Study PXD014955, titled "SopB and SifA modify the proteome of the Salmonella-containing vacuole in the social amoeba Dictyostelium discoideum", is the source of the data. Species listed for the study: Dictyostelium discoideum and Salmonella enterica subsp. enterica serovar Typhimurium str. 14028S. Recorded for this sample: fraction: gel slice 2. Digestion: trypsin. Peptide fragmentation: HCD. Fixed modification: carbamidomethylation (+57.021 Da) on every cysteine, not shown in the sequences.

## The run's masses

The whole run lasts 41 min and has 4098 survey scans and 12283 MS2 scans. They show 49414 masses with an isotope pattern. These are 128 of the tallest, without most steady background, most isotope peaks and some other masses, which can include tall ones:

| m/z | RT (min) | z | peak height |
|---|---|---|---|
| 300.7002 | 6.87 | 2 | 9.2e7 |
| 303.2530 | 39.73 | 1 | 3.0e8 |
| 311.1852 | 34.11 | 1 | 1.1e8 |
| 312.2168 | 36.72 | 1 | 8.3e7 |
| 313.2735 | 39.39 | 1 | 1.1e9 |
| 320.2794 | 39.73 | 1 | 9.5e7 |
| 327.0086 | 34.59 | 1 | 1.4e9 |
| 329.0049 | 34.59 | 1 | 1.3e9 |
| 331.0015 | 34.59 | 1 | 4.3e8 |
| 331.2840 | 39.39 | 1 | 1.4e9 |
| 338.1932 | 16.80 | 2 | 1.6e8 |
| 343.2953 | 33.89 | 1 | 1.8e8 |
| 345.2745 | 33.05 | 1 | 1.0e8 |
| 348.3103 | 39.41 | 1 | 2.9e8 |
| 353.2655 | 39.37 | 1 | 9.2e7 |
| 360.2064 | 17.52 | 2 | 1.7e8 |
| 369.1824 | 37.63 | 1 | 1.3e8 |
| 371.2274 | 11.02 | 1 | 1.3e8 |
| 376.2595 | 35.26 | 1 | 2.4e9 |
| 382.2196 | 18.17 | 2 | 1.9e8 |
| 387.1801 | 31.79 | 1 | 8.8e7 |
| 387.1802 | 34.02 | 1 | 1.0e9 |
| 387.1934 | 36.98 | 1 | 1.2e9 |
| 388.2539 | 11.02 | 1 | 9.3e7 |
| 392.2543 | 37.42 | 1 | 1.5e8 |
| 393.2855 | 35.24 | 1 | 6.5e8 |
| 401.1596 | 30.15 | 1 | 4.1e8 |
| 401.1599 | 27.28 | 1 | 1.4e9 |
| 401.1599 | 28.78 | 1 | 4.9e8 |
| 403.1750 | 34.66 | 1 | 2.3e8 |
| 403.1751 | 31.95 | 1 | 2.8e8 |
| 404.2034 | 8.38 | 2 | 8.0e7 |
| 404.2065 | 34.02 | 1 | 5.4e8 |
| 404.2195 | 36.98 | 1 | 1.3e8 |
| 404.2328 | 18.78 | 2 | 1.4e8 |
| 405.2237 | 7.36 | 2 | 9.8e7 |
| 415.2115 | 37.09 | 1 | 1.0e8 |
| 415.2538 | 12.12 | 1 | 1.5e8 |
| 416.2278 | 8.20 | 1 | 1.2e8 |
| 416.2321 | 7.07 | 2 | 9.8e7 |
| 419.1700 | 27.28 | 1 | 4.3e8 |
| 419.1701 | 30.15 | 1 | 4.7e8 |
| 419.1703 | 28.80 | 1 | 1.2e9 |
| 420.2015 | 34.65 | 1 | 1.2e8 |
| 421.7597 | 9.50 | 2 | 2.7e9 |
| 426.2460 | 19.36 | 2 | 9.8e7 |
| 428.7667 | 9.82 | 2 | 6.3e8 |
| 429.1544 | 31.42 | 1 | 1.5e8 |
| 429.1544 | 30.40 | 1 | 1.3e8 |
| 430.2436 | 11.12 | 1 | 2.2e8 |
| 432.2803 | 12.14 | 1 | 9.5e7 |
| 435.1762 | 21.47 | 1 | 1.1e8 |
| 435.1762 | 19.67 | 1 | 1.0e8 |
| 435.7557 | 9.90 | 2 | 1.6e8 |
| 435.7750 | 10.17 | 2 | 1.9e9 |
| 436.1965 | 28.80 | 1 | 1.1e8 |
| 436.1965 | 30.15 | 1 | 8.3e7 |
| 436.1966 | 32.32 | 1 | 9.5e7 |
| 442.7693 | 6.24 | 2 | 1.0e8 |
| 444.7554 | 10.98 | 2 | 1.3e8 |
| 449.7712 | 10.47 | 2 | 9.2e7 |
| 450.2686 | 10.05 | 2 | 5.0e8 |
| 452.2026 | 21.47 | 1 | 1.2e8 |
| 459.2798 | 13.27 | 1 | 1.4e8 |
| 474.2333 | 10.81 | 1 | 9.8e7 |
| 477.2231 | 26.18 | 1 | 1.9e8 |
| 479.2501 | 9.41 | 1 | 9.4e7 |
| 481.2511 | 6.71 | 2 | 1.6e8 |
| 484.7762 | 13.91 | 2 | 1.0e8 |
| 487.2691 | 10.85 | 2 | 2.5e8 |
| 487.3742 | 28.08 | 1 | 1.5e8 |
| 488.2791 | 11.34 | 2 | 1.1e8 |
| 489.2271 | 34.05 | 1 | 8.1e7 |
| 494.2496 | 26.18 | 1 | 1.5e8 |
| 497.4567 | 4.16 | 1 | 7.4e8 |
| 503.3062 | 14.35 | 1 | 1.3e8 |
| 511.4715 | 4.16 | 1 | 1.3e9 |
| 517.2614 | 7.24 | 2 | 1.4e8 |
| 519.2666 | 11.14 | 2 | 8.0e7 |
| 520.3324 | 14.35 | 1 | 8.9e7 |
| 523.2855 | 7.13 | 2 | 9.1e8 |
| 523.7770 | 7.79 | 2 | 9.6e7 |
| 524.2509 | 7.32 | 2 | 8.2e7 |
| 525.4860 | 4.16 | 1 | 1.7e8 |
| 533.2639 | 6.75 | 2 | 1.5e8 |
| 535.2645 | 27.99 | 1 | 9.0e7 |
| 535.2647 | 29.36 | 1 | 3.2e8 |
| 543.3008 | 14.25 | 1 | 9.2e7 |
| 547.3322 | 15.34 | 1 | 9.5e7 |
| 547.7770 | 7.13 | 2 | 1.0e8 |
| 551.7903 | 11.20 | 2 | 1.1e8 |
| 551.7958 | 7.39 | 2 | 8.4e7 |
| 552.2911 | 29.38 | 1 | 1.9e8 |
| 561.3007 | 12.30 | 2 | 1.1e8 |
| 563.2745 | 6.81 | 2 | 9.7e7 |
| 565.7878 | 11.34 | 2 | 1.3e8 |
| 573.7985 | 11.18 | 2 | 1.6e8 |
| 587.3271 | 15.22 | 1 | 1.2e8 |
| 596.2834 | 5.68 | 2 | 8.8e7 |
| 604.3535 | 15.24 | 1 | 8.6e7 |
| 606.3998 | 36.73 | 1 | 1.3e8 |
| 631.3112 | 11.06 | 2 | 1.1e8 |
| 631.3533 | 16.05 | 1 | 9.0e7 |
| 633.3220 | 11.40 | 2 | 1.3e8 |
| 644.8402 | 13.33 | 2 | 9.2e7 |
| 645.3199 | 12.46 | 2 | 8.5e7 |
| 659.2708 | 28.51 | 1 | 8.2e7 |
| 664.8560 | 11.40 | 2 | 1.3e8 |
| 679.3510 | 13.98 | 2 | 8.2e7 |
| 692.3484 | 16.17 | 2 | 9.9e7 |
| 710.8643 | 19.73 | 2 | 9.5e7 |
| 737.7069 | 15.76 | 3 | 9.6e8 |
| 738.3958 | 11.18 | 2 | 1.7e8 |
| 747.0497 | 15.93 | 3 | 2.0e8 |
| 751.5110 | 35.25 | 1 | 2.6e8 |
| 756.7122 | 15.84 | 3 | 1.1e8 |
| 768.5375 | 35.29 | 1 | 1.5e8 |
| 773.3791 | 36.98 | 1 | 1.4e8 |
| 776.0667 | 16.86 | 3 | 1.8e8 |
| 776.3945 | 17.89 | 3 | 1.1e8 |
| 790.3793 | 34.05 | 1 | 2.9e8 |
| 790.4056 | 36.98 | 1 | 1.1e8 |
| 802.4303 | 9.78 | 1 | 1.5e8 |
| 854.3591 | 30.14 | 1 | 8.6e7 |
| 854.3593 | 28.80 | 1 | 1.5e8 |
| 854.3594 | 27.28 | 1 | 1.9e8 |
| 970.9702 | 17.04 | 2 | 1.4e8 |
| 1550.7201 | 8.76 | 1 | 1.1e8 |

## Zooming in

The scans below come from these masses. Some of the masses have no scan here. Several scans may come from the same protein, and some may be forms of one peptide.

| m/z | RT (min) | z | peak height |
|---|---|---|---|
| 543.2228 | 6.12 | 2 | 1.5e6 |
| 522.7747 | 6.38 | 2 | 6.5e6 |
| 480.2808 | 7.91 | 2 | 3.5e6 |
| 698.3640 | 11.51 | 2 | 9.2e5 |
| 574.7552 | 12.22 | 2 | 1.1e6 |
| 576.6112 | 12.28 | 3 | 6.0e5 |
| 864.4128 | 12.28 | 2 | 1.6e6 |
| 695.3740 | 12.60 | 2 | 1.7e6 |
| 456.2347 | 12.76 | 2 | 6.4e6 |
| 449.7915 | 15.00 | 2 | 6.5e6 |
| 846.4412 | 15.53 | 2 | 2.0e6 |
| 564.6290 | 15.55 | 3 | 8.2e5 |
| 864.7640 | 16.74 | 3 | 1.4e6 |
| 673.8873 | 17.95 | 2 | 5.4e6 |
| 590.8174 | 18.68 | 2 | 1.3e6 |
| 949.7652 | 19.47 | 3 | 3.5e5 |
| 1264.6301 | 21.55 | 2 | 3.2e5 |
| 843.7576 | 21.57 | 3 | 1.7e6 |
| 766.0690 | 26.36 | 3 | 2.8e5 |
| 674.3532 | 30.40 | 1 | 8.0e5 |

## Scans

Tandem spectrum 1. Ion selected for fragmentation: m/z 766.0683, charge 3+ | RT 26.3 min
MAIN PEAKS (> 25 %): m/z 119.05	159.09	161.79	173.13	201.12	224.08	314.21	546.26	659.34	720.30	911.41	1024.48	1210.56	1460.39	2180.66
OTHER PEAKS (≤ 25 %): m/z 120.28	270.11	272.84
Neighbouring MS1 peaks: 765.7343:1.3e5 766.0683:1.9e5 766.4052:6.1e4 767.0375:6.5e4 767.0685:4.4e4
Fragment ions: 159.09: Imm-W, 173.13: a2, 201.12: b2, 314.21: b3, 546.26: internal PGDYI, 659.34: internal PGDYII, 911.41: y7, 1024.48: y8, 1210.56: y9
Possible identities: {"TVLLPGDYIIWIYDQTQEK as its M+1 isotope": "90%"}
Protein: EGF-like domain-containing protein (DDB_G0270488, Q55E77)

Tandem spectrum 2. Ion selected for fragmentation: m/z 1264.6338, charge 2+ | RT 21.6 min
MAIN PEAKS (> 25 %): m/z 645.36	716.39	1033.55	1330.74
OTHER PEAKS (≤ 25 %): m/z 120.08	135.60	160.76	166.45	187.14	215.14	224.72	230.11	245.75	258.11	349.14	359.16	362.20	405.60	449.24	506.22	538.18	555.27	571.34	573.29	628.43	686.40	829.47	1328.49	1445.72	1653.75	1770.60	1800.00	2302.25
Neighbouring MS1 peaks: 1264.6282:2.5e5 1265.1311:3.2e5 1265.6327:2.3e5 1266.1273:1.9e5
Fragment ions: 120.08: Imm-F, 187.14: a2, 215.14: b2, 230.11: internal TQ, 258.11: internal QE, 359.16: internal TQE, 362.20: y3, 449.24: y4, 506.22: internal TQEF, 555.27: b5-H2O, 573.29: b5, 645.36: y6, 716.39: y7, 829.47: y8, 1033.55: y10, 1330.74: y13
Possible identities: {"TITQEFTFDDPSIGFIAPVSNTK": "90%"}
Protein: EGF-like domain-containing protein (DDB_G0270488, Q55E77)

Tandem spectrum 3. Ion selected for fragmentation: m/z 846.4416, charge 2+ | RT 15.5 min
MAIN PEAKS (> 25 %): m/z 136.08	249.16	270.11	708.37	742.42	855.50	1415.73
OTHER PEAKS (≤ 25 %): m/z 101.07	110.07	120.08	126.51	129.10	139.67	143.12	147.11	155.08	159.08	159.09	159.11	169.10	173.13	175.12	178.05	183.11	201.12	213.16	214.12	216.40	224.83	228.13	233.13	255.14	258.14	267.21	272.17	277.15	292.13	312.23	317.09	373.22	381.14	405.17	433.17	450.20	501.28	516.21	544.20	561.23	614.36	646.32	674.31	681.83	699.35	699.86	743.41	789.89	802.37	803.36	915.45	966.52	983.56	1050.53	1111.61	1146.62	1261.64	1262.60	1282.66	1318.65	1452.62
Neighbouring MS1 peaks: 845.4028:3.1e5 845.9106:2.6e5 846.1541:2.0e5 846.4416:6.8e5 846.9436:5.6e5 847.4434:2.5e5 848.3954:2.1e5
Fragment ions: 101.07: Imm-Q, 136.08: Imm-Y, 155.08: internal PG, 175.12: y1, 249.16: a2, 255.14: y2-NH3, 270.11: internal PGD, 272.17: y2, 277.15: b2, 292.13: internal YQ, 373.22: y3, 433.17: internal YPGD, 501.28: y4, 561.23: internal PGDYQ, 614.36: y5, 699.35: y12-H2O^2+, 699.86: y12-NH3^2+, 708.37: y12^2+, 742.42: y6, 789.89: y13^2+, 855.50: y7, 983.56: y8, 1146.62: y9, 1261.64: y10, 1415.73: y12
Possible identities: {"IYPGDYQIQIQTPR": "99%"}
Protein: EGF-like domain-containing protein (DDB_G0270488, Q55E77)

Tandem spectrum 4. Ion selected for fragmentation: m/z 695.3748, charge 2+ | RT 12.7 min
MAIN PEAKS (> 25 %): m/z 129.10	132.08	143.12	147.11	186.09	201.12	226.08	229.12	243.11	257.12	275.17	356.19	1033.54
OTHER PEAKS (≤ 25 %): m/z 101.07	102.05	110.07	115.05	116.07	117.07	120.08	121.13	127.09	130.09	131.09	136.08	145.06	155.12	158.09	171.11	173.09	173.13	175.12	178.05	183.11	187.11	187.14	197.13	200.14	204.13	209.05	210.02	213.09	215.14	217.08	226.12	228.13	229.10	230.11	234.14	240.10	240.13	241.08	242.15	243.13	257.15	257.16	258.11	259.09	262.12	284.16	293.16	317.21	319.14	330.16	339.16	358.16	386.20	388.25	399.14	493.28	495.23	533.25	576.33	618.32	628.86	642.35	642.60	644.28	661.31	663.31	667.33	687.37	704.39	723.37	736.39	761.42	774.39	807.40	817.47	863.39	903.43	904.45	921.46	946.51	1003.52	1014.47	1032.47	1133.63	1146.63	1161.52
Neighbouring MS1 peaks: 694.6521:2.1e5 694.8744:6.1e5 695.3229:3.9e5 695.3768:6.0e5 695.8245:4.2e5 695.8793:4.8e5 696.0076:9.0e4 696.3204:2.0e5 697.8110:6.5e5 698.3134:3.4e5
Fragment ions: 120.08: Imm-F, 129.10: y1-H2O, 130.09: y1-NH3, 147.11: y1, 158.09: a2, 186.09: b2, 240.10: b3-NH3, 257.12: b3, 339.16: b4-NH3, 356.19: b4, 736.39: y7, 904.45: y9-NH3, 921.46: y9, 1133.63: y11
Possible identities: {"NAAVINANAAVSFK": "90%"}
Protein: EGF-like domain-containing protein (DDB_G0270488, Q55E77)
Looks chimeric with: DLEEELQEEQK, 2+, precursor 695.32. Ions: 229.12: b2, 275.17: y2, 358.16: b3, 533.25: y4, 661.31: y5, 774.39: y6, 1161.52: y9

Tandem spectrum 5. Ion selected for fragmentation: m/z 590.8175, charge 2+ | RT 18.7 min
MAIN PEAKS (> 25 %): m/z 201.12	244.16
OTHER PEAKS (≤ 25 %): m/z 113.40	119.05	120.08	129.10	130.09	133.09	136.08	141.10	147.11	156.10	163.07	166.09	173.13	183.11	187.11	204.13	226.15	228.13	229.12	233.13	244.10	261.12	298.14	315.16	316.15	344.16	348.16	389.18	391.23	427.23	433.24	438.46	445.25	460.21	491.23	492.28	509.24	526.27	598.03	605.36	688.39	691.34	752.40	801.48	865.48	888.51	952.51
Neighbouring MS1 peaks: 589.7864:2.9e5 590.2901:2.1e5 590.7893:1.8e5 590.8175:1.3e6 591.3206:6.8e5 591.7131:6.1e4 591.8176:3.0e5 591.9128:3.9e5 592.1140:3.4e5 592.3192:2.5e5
Fragment ions: 120.08: Imm-F, 129.10: y1-H2O, 130.09: y1-NH3, 147.11: y1, 201.12: a2, 226.15: y2-H2O, 229.12: b2, 233.13: internal IM[Oxidation]-CO, 244.16: y2, 261.12: internal IM[Oxidation], 298.14: b3-H2O, 316.15: b3, 348.16: internal SIM[Oxidation], 391.23: y3, 433.24: y7^2+, 492.28: y4, 509.24: internal M[Oxidation]LTF, 605.36: y5, 752.40: y6, 801.48: y7-CH4SO, 865.48: y7, 888.51: y8-CH4SO, 952.51: y8
Possible identities: {"DLSIM[Oxidation]LTFPK": "99%"}
Protein: EGF-like domain-containing protein (DDB_G0270488, Q55E77)

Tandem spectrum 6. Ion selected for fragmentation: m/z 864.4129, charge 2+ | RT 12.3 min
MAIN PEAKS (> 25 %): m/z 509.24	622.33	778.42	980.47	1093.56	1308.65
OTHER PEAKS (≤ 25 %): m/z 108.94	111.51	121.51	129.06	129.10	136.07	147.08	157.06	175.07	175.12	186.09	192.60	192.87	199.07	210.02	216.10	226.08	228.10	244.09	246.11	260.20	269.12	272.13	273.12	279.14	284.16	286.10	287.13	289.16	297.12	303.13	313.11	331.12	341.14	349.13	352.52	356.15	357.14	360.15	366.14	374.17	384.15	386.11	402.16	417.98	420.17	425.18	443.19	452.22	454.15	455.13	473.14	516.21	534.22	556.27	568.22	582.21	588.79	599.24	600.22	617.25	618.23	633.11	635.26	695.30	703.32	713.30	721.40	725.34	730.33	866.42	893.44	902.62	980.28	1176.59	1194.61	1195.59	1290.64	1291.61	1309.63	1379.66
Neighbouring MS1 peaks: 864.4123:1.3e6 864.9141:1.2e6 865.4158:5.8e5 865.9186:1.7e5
Fragment ions: 136.07: Imm-Y, 147.08: a2, 157.06: b2-H2O, 175.07: b2, 175.12: y1, 186.09: internal AN, 216.10: internal NT, 228.10: internal SSA-H2O, 244.09: b3-H2O, 246.11: internal SSA, 269.12: internal ANT-H2O, 272.13: y2-NH3, 273.12: internal SAN, 287.13: internal ANT, 289.16: y2, 331.12: b4-H2O, 349.13: b4, 360.15: internal SSAN, 374.17: internal SANT, 402.16: b5-H2O, 420.17: b5, 452.22: y3, 509.24: y4, 516.21: b6-H2O, 534.22: b6, 617.25: b7-H2O, 618.23: b7-NH3, 622.33: y5, 635.26: b7, 721.40: y6, 725.34: y14-NH3^2+, 730.33: b8-H2O, 778.42: y7, 893.44: y8, 980.47: y9, 1093.56: y10, 1176.59: y11-H2O, 1194.61: y11, 1290.64: y12-H2O, 1291.61: y12-NH3, 1308.65: y12
Possible identities: {"SSSSANTISDGVLGYNR": "99%"}
Protein: EGF-like domain-containing protein (DDB_G0270488, Q55E77)

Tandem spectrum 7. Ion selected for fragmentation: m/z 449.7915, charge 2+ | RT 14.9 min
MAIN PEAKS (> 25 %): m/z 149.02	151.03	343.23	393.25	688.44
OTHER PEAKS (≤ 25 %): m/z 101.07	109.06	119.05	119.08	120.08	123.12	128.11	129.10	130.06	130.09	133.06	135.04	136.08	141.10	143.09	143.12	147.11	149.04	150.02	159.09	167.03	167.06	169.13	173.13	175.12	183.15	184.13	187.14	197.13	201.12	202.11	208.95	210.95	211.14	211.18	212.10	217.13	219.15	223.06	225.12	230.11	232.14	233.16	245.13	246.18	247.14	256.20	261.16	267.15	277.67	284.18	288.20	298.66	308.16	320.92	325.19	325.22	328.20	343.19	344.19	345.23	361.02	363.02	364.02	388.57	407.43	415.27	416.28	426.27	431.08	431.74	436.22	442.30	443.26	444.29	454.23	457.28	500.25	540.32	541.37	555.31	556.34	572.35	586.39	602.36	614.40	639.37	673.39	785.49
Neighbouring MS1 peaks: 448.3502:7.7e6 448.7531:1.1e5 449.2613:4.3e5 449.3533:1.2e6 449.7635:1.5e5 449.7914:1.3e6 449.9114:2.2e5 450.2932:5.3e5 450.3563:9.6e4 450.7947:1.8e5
Fragment ions: 120.08: Imm-F, 129.10: y1-H2O, 130.09: y1-NH3, 147.11: y1, 183.15: a2, 211.14: b2, 246.18: y2, 325.22: y3-H2O, 343.23: y3, 344.19: internal PFV, 393.25: y7^2+, 442.30: y4, 457.28: b4, 540.32: internal PFVVP, 541.37: y5, 688.44: y6, 785.49: y7
Possible identities: {"LPFVVPVK": "99%"}
Protein: EGF-like domain-containing protein (DDB_G0270488, Q55E77)

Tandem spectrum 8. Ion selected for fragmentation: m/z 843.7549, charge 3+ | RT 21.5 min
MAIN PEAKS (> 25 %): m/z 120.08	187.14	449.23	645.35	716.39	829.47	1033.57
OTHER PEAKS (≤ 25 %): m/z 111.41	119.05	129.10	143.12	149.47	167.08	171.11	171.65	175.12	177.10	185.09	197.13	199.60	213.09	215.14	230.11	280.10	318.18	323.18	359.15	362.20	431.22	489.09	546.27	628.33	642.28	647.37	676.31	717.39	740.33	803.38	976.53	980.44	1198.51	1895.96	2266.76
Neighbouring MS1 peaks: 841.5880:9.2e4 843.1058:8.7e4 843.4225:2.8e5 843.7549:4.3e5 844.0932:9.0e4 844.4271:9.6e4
Fragment ions: 120.08: Imm-F, 129.10: y1-H2O, 143.12: internal IG-CO, 167.08: internal PS-H2O, 171.11: internal IG, 185.09: internal PS, 187.14: a2, 197.13: b2-H2O, 213.09: internal DP, 215.14: b2, 230.11: internal TQ, 318.18: internal IGF, 323.18: y6^2+, 359.15: internal TQE, 362.20: y3, 431.22: y4-H2O, 449.23: y4, 628.33: y6-NH3, 645.35: y6, 716.39: y7, 829.47: y8, 976.53: y9, 1033.57: y10, 1198.51: b10
Possible identities: {"TITQEFTFDDPSIGFIAPVSNTK as its M+1 isotope": "90%"}
Protein: EGF-like domain-containing protein (DDB_G0270488, Q55E77)

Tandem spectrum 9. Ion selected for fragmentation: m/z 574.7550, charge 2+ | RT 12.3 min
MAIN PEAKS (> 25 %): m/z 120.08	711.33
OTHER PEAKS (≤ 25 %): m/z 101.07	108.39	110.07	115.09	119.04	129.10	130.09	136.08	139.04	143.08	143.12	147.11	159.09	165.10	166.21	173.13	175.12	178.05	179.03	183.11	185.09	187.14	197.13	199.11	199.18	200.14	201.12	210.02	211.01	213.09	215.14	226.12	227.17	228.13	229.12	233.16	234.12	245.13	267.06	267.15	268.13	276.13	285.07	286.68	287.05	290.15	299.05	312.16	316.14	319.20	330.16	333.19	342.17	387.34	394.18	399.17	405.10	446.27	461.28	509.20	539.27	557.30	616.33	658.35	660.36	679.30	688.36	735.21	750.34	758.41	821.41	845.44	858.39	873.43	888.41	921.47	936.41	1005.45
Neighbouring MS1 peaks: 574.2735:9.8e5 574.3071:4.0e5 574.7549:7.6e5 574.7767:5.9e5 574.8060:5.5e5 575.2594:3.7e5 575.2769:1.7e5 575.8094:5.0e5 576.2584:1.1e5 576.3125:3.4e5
Fragment ions: 129.10: y1-H2O, 130.09: y1-NH3, 147.11: y1, 159.09: Imm-W, 185.09: a2, 213.09: b2, 394.18: y3, 399.17: b3, 509.20: y4, 679.30: y6, 750.34: y7, 936.41: y8
Possible identities: {"DPWAGIDCSK": "99%"}
Protein: EGF-like domain-containing protein (DDB_G0270488, Q55E77)

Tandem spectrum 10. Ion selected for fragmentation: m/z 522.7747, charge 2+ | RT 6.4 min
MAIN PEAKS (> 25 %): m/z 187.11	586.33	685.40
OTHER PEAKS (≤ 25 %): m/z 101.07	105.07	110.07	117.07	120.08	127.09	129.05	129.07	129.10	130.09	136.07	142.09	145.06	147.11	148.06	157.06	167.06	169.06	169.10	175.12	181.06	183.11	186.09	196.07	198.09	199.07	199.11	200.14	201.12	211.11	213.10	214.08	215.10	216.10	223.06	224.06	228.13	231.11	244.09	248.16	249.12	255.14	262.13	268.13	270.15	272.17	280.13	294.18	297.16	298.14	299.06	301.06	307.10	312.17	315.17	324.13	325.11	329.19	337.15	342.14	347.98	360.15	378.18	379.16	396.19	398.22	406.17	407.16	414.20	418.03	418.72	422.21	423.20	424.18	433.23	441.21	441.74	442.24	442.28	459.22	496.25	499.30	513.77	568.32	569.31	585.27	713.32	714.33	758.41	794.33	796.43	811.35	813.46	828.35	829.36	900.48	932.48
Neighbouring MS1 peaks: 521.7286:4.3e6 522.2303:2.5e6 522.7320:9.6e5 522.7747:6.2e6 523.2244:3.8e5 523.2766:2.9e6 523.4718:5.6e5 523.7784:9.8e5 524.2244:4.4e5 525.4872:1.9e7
Fragment ions: 101.07: Imm-Q, 117.07: a2, 145.06: b2, 169.10: internal VS-H2O, 175.12: y1, 187.11: internal VS, 198.09: internal SQ-H2O, 200.14: internal QV-CO, 214.08: b3-H2O, 216.10: internal SQ, 228.13: internal QV, 255.14: y2-NH3, 272.17: y2, 297.16: internal SQV-H2O, 312.17: y3-NH3, 315.17: internal SQV, 329.19: y3, 342.14: b4-H2O, 360.15: b4, 398.22: y8-H2O^2+, 441.21: b5-H2O, 441.74: y9-H2O^2+, 442.24: y9-NH3^2+, 442.28: y4, 459.22: b5, 499.30: y5, 513.77: precursor-H2O^2+, 568.32: y6-H2O, 569.31: y6-NH3, 586.33: y6, 685.40: y7, 796.43: y8-NH3, 813.46: y8, 900.48: y9
Possible identities: {"GSSQVSGIGPR": "99%"}
Protein: EGF-like domain-containing protein (DDB_G0270488, Q55E77)

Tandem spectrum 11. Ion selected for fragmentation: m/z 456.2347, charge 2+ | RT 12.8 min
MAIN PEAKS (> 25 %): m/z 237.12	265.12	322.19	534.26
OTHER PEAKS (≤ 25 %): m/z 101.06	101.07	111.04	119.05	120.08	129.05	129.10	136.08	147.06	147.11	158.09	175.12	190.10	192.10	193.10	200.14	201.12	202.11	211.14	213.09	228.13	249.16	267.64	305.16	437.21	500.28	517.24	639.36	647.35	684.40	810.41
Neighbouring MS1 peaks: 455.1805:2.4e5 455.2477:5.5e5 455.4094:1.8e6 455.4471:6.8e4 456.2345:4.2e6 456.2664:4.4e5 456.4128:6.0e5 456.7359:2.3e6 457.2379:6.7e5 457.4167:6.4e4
Fragment ions: 120.08: Imm-F, 136.08: Imm-Y, 158.09: y1-NH3, 175.12: y1, 211.14: internal IP, 213.09: internal PD, 237.12: a2, 265.12: b2, 267.64: y4^2+, 305.16: y2-NH3, 322.19: y2, 437.21: y3, 517.24: y4-NH3, 534.26: y4, 647.35: y5, 810.41: y6
Possible identities: {"TYIPDFR": "99%"}
Protein: EGF-like domain-containing protein (DDB_G0270488, Q55E77)

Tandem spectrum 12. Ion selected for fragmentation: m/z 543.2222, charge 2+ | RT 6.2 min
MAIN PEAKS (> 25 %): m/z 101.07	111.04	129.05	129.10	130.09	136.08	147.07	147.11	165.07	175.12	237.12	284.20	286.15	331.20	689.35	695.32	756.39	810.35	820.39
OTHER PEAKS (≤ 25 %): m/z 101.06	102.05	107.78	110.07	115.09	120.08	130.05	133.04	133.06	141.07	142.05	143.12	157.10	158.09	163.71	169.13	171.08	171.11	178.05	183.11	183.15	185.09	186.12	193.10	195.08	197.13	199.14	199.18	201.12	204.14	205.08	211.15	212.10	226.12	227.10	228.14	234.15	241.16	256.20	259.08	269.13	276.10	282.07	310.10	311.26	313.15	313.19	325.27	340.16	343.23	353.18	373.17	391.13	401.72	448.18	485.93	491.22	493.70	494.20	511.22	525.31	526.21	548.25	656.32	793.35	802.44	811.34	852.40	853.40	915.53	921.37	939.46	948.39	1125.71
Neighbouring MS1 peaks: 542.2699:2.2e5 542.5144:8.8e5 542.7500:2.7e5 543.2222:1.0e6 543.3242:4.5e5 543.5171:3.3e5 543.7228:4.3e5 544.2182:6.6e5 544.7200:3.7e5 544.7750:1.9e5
Fragment ions: 101.07: Imm-Q, 120.08: Imm-F, 129.10: y1-H2O, 130.09: y1-NH3, 133.04: Imm-C(cam), 147.11: y1, 212.10: b2-CH4SO, 234.15: y2, 259.08: b2-NH3, 276.10: b2, 313.19: y3-H2O, 331.20: y3, 391.13: b3, 448.18: internal QDFG, 491.22: y4, 511.22: precursor-CH4SO^2+, 548.25: y5, 695.32: y6, 810.35: y7, 921.37: y8-NH3
Possible identities: {"M[Oxidation]QDFGCPSK": "99%"}
Protein: EGF-like domain-containing protein (DDB_G0270488, Q55E77)

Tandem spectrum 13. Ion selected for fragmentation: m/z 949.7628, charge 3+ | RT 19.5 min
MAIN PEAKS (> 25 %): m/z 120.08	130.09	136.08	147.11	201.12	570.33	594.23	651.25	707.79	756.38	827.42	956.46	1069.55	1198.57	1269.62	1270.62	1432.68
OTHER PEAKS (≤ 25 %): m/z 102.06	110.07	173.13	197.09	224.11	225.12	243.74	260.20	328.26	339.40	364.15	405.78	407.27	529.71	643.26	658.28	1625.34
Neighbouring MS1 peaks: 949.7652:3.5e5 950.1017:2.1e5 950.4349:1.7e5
Fragment ions: 102.06: Imm-E, 110.07: Imm-H, 120.08: Imm-F, 130.09: y1-NH3, 136.08: Imm-Y, 147.11: y1, 260.20: y2, 364.15: internal YAE, 407.27: y3, 529.71: b11^2+, 570.33: y4, 594.23: b12^2+, 651.25: b13^2+, 707.79: b14^2+, 756.38: y6, 827.42: y7, 956.46: y8, 1069.55: y9, 1198.57: y10, 1269.62: y11, 1270.62: y11 isotope, 1432.68: y12
Possible identities: {"AVAHTSDM[Oxidation]GGDENLYAELEAGEYFIK as its M+1 isotope": "98%"}
Protein: EGF-like domain-containing protein (DDB_G0270488, Q55E77)

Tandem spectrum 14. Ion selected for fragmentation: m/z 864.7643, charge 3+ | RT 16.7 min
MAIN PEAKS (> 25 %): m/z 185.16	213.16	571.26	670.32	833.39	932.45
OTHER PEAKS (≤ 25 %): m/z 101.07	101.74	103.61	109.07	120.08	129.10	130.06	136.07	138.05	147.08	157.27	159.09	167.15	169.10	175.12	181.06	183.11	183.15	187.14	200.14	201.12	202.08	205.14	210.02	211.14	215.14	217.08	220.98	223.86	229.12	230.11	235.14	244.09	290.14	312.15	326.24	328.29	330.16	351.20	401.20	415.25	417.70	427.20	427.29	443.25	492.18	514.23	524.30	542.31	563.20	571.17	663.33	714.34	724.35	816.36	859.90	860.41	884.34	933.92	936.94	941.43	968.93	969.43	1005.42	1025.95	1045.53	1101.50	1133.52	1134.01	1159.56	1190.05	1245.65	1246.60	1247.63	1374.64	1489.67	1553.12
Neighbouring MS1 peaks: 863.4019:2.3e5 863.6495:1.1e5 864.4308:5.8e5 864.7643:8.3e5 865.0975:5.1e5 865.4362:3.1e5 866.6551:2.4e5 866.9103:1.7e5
Fragment ions: 101.07: Imm-Q, 136.07: Imm-Y, 175.12: y1, 185.16: a2, 187.14: internal LT-CO, 201.12: internal DL-CO, 202.08: internal SN, 213.16: b2, 215.14: internal LT, 217.08: internal TD, 229.12: internal DL, 230.11: internal TQ, 290.14: y2, 312.15: internal LTD-H2O, 326.24: b3, 330.16: internal LTD, 401.20: internal TDLA, 427.20: y3, 427.29: b4, 443.25: internal LTDL, 492.18: internal M[Oxidation]TQD, 514.23: y4, 524.30: b5-H2O, 542.31: b5, 571.26: y5, 670.32: y6, 816.36: y7-NH3, 833.39: y7, 859.90: y15^2+, 932.45: y8, 936.94: y17-CH4SO^2+, 968.93: y17^2+, 969.43: y17^2+ isotope, 1045.53: y9, 1133.52: y20^2+, 1134.01: y20^2+ isotope, 1159.56: y10, 1190.05: y21^2+, 1246.60: y11, 1489.67: y13
Possible identities: {"LVLTDLAM[Oxidation]TQDQSNIVYVGSHDR as its M+1 isotope": "99%"}
Protein: EGF-like domain-containing protein (DDB_G0270488, Q55E77)

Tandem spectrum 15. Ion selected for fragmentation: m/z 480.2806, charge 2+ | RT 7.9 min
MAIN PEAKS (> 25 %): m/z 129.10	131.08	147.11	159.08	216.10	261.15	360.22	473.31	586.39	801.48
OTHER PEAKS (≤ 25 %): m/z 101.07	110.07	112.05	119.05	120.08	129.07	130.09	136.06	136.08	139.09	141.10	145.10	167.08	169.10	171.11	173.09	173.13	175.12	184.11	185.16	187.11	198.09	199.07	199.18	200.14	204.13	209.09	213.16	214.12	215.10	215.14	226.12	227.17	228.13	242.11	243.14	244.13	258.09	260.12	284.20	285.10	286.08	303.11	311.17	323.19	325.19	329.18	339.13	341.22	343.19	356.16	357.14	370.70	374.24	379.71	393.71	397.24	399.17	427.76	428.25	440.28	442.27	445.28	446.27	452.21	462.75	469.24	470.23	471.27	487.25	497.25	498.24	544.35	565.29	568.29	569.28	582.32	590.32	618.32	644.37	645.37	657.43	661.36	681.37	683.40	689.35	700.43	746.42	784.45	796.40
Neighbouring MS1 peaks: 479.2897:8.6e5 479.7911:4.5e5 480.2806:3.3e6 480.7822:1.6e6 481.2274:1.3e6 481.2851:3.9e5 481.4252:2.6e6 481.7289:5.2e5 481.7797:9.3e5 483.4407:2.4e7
Fragment ions: 129.10: y1-H2O, 130.09: y1-NH3, 131.08: a2, 145.10: internal AT-CO, 147.11: y1, 159.08: b2, 173.09: internal AT, 185.16: internal LV-CO, 198.09: internal TN-H2O, 199.18: internal LL-CO, 200.14: internal NL-CO, 213.16: internal LV, 214.12: internal VN, 216.10: internal TN, 227.17: internal LL, 228.13: internal NL, 242.11: b3-H2O, 243.14: y2-H2O, 244.13: y2-NH3, 260.12: b3, 261.15: y2, 311.17: internal TNL-H2O, 329.18: internal TNL, 341.22: internal NLL, 343.19: y3-NH3, 356.16: b4-H2O, 357.14: b4-NH3, 360.22: y3, 427.76: y8-H2O^2+, 428.25: y8-NH3^2+, 440.28: internal NLLV, 469.24: b5-H2O, 470.23: b5-NH3, 471.27: precursor-H2O^2+, 473.31: y4, 487.25: b5, 582.32: b6-H2O, 586.39: y5, 683.40: y6-NH3, 700.43: y6, 784.45: y7-NH3, 801.48: y7
Possible identities: {"SATNLLVNK": "99%"}
Protein: EGF-like domain-containing protein (DDB_G0270488, Q55E77)

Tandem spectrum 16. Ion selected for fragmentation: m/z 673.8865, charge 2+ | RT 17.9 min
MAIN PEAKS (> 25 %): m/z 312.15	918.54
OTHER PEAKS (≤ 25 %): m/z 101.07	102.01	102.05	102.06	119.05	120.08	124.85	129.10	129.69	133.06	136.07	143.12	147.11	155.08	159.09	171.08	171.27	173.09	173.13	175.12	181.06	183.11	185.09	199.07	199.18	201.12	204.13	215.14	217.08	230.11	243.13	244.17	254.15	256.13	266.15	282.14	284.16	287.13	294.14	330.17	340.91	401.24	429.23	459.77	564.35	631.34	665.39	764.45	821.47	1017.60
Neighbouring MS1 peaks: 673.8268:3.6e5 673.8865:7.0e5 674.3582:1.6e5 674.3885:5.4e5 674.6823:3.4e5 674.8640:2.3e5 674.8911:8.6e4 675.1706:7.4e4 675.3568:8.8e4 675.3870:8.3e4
Fragment ions: 102.05: a1, 136.07: Imm-Y, 155.08: internal PG, 173.13: internal SI-CO, 175.12: y1, 183.11: internal SI-H2O, 199.07: b2-H2O, 201.12: internal SI, 217.08: b2, 254.15: internal VPG, 312.15: b3-H2O, 330.17: b3, 401.24: a4, 429.23: b4, 459.77: y8^2+, 564.35: y4, 631.34: internal PGVTYI, 665.39: y5, 764.45: y6, 821.47: y7, 918.54: y8, 1017.60: y9
Possible identities: {"ESIVPGVTYILR": "99%"}
Protein: EGF-like domain-containing protein (DDB_G0270488, Q55E77)

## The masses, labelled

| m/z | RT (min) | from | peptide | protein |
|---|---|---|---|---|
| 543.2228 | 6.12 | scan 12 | M[Oxidation]QDFGCPSK | EGF-like domain-containing protein (Q55E77) |
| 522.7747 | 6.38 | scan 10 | GSSQVSGIGPR | EGF-like domain-containing protein (Q55E77) |
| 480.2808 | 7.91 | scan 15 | SATNLLVNK | EGF-like domain-containing protein (Q55E77) |
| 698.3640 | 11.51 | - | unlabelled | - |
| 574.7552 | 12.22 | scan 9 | DPWAGIDCSK | EGF-like domain-containing protein (Q55E77) |
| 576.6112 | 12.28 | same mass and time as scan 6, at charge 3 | SSSSANTISDGVLGYNR | EGF-like domain-containing protein (Q55E77) |
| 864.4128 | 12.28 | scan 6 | SSSSANTISDGVLGYNR | EGF-like domain-containing protein (Q55E77) |
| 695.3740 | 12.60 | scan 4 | NAAVINANAAVSFK | EGF-like domain-containing protein (Q55E77) |
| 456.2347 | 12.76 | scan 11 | TYIPDFR | EGF-like domain-containing protein (Q55E77) |
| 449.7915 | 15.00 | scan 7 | LPFVVPVK | EGF-like domain-containing protein (Q55E77) |
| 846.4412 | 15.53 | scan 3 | IYPGDYQIQIQTPR | EGF-like domain-containing protein (Q55E77) |
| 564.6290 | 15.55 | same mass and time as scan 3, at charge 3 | IYPGDYQIQIQTPR | EGF-like domain-containing protein (Q55E77) |
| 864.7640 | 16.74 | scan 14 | LVLTDLAM[Oxidation]TQDQSNIVYVGSHDR as its M+1 isotope | EGF-like domain-containing protein (Q55E77) |
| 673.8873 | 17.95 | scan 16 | ESIVPGVTYILR | EGF-like domain-containing protein (Q55E77) |
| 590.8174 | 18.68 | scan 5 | DLSIM[Oxidation]LTFPK | EGF-like domain-containing protein (Q55E77) |
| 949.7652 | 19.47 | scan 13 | AVAHTSDM[Oxidation]GGDENLYAELEAGEYFIK as its M+1 isotope | EGF-like domain-containing protein (Q55E77) |
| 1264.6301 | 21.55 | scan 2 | TITQEFTFDDPSIGFIAPVSNTK | EGF-like domain-containing protein (Q55E77) |
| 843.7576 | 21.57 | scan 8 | TITQEFTFDDPSIGFIAPVSNTK as its M+1 isotope | EGF-like domain-containing protein (Q55E77) |
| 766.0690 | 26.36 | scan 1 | TVLLPGDYIIWIYDQTQEK as its M+1 isotope | EGF-like domain-containing protein (Q55E77) |
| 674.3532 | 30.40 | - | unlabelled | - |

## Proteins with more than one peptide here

- Scans 1, 2, 3, 4, 5, 6, 7, 8, 9, 10, 11, 12, 13, 14, 15 and 16: 15 peptides of EGF-like domain-containing protein (DDB_G0270488, Q55E77). These scans cover residues 131-156, 191-199, 313-331, 410-416, 572-594, 603-616, 822-829, 854-870, 1490-1500, 1508-1516, 1557-1592, 1641-1650 and 1880-1902 of its 3534 residues.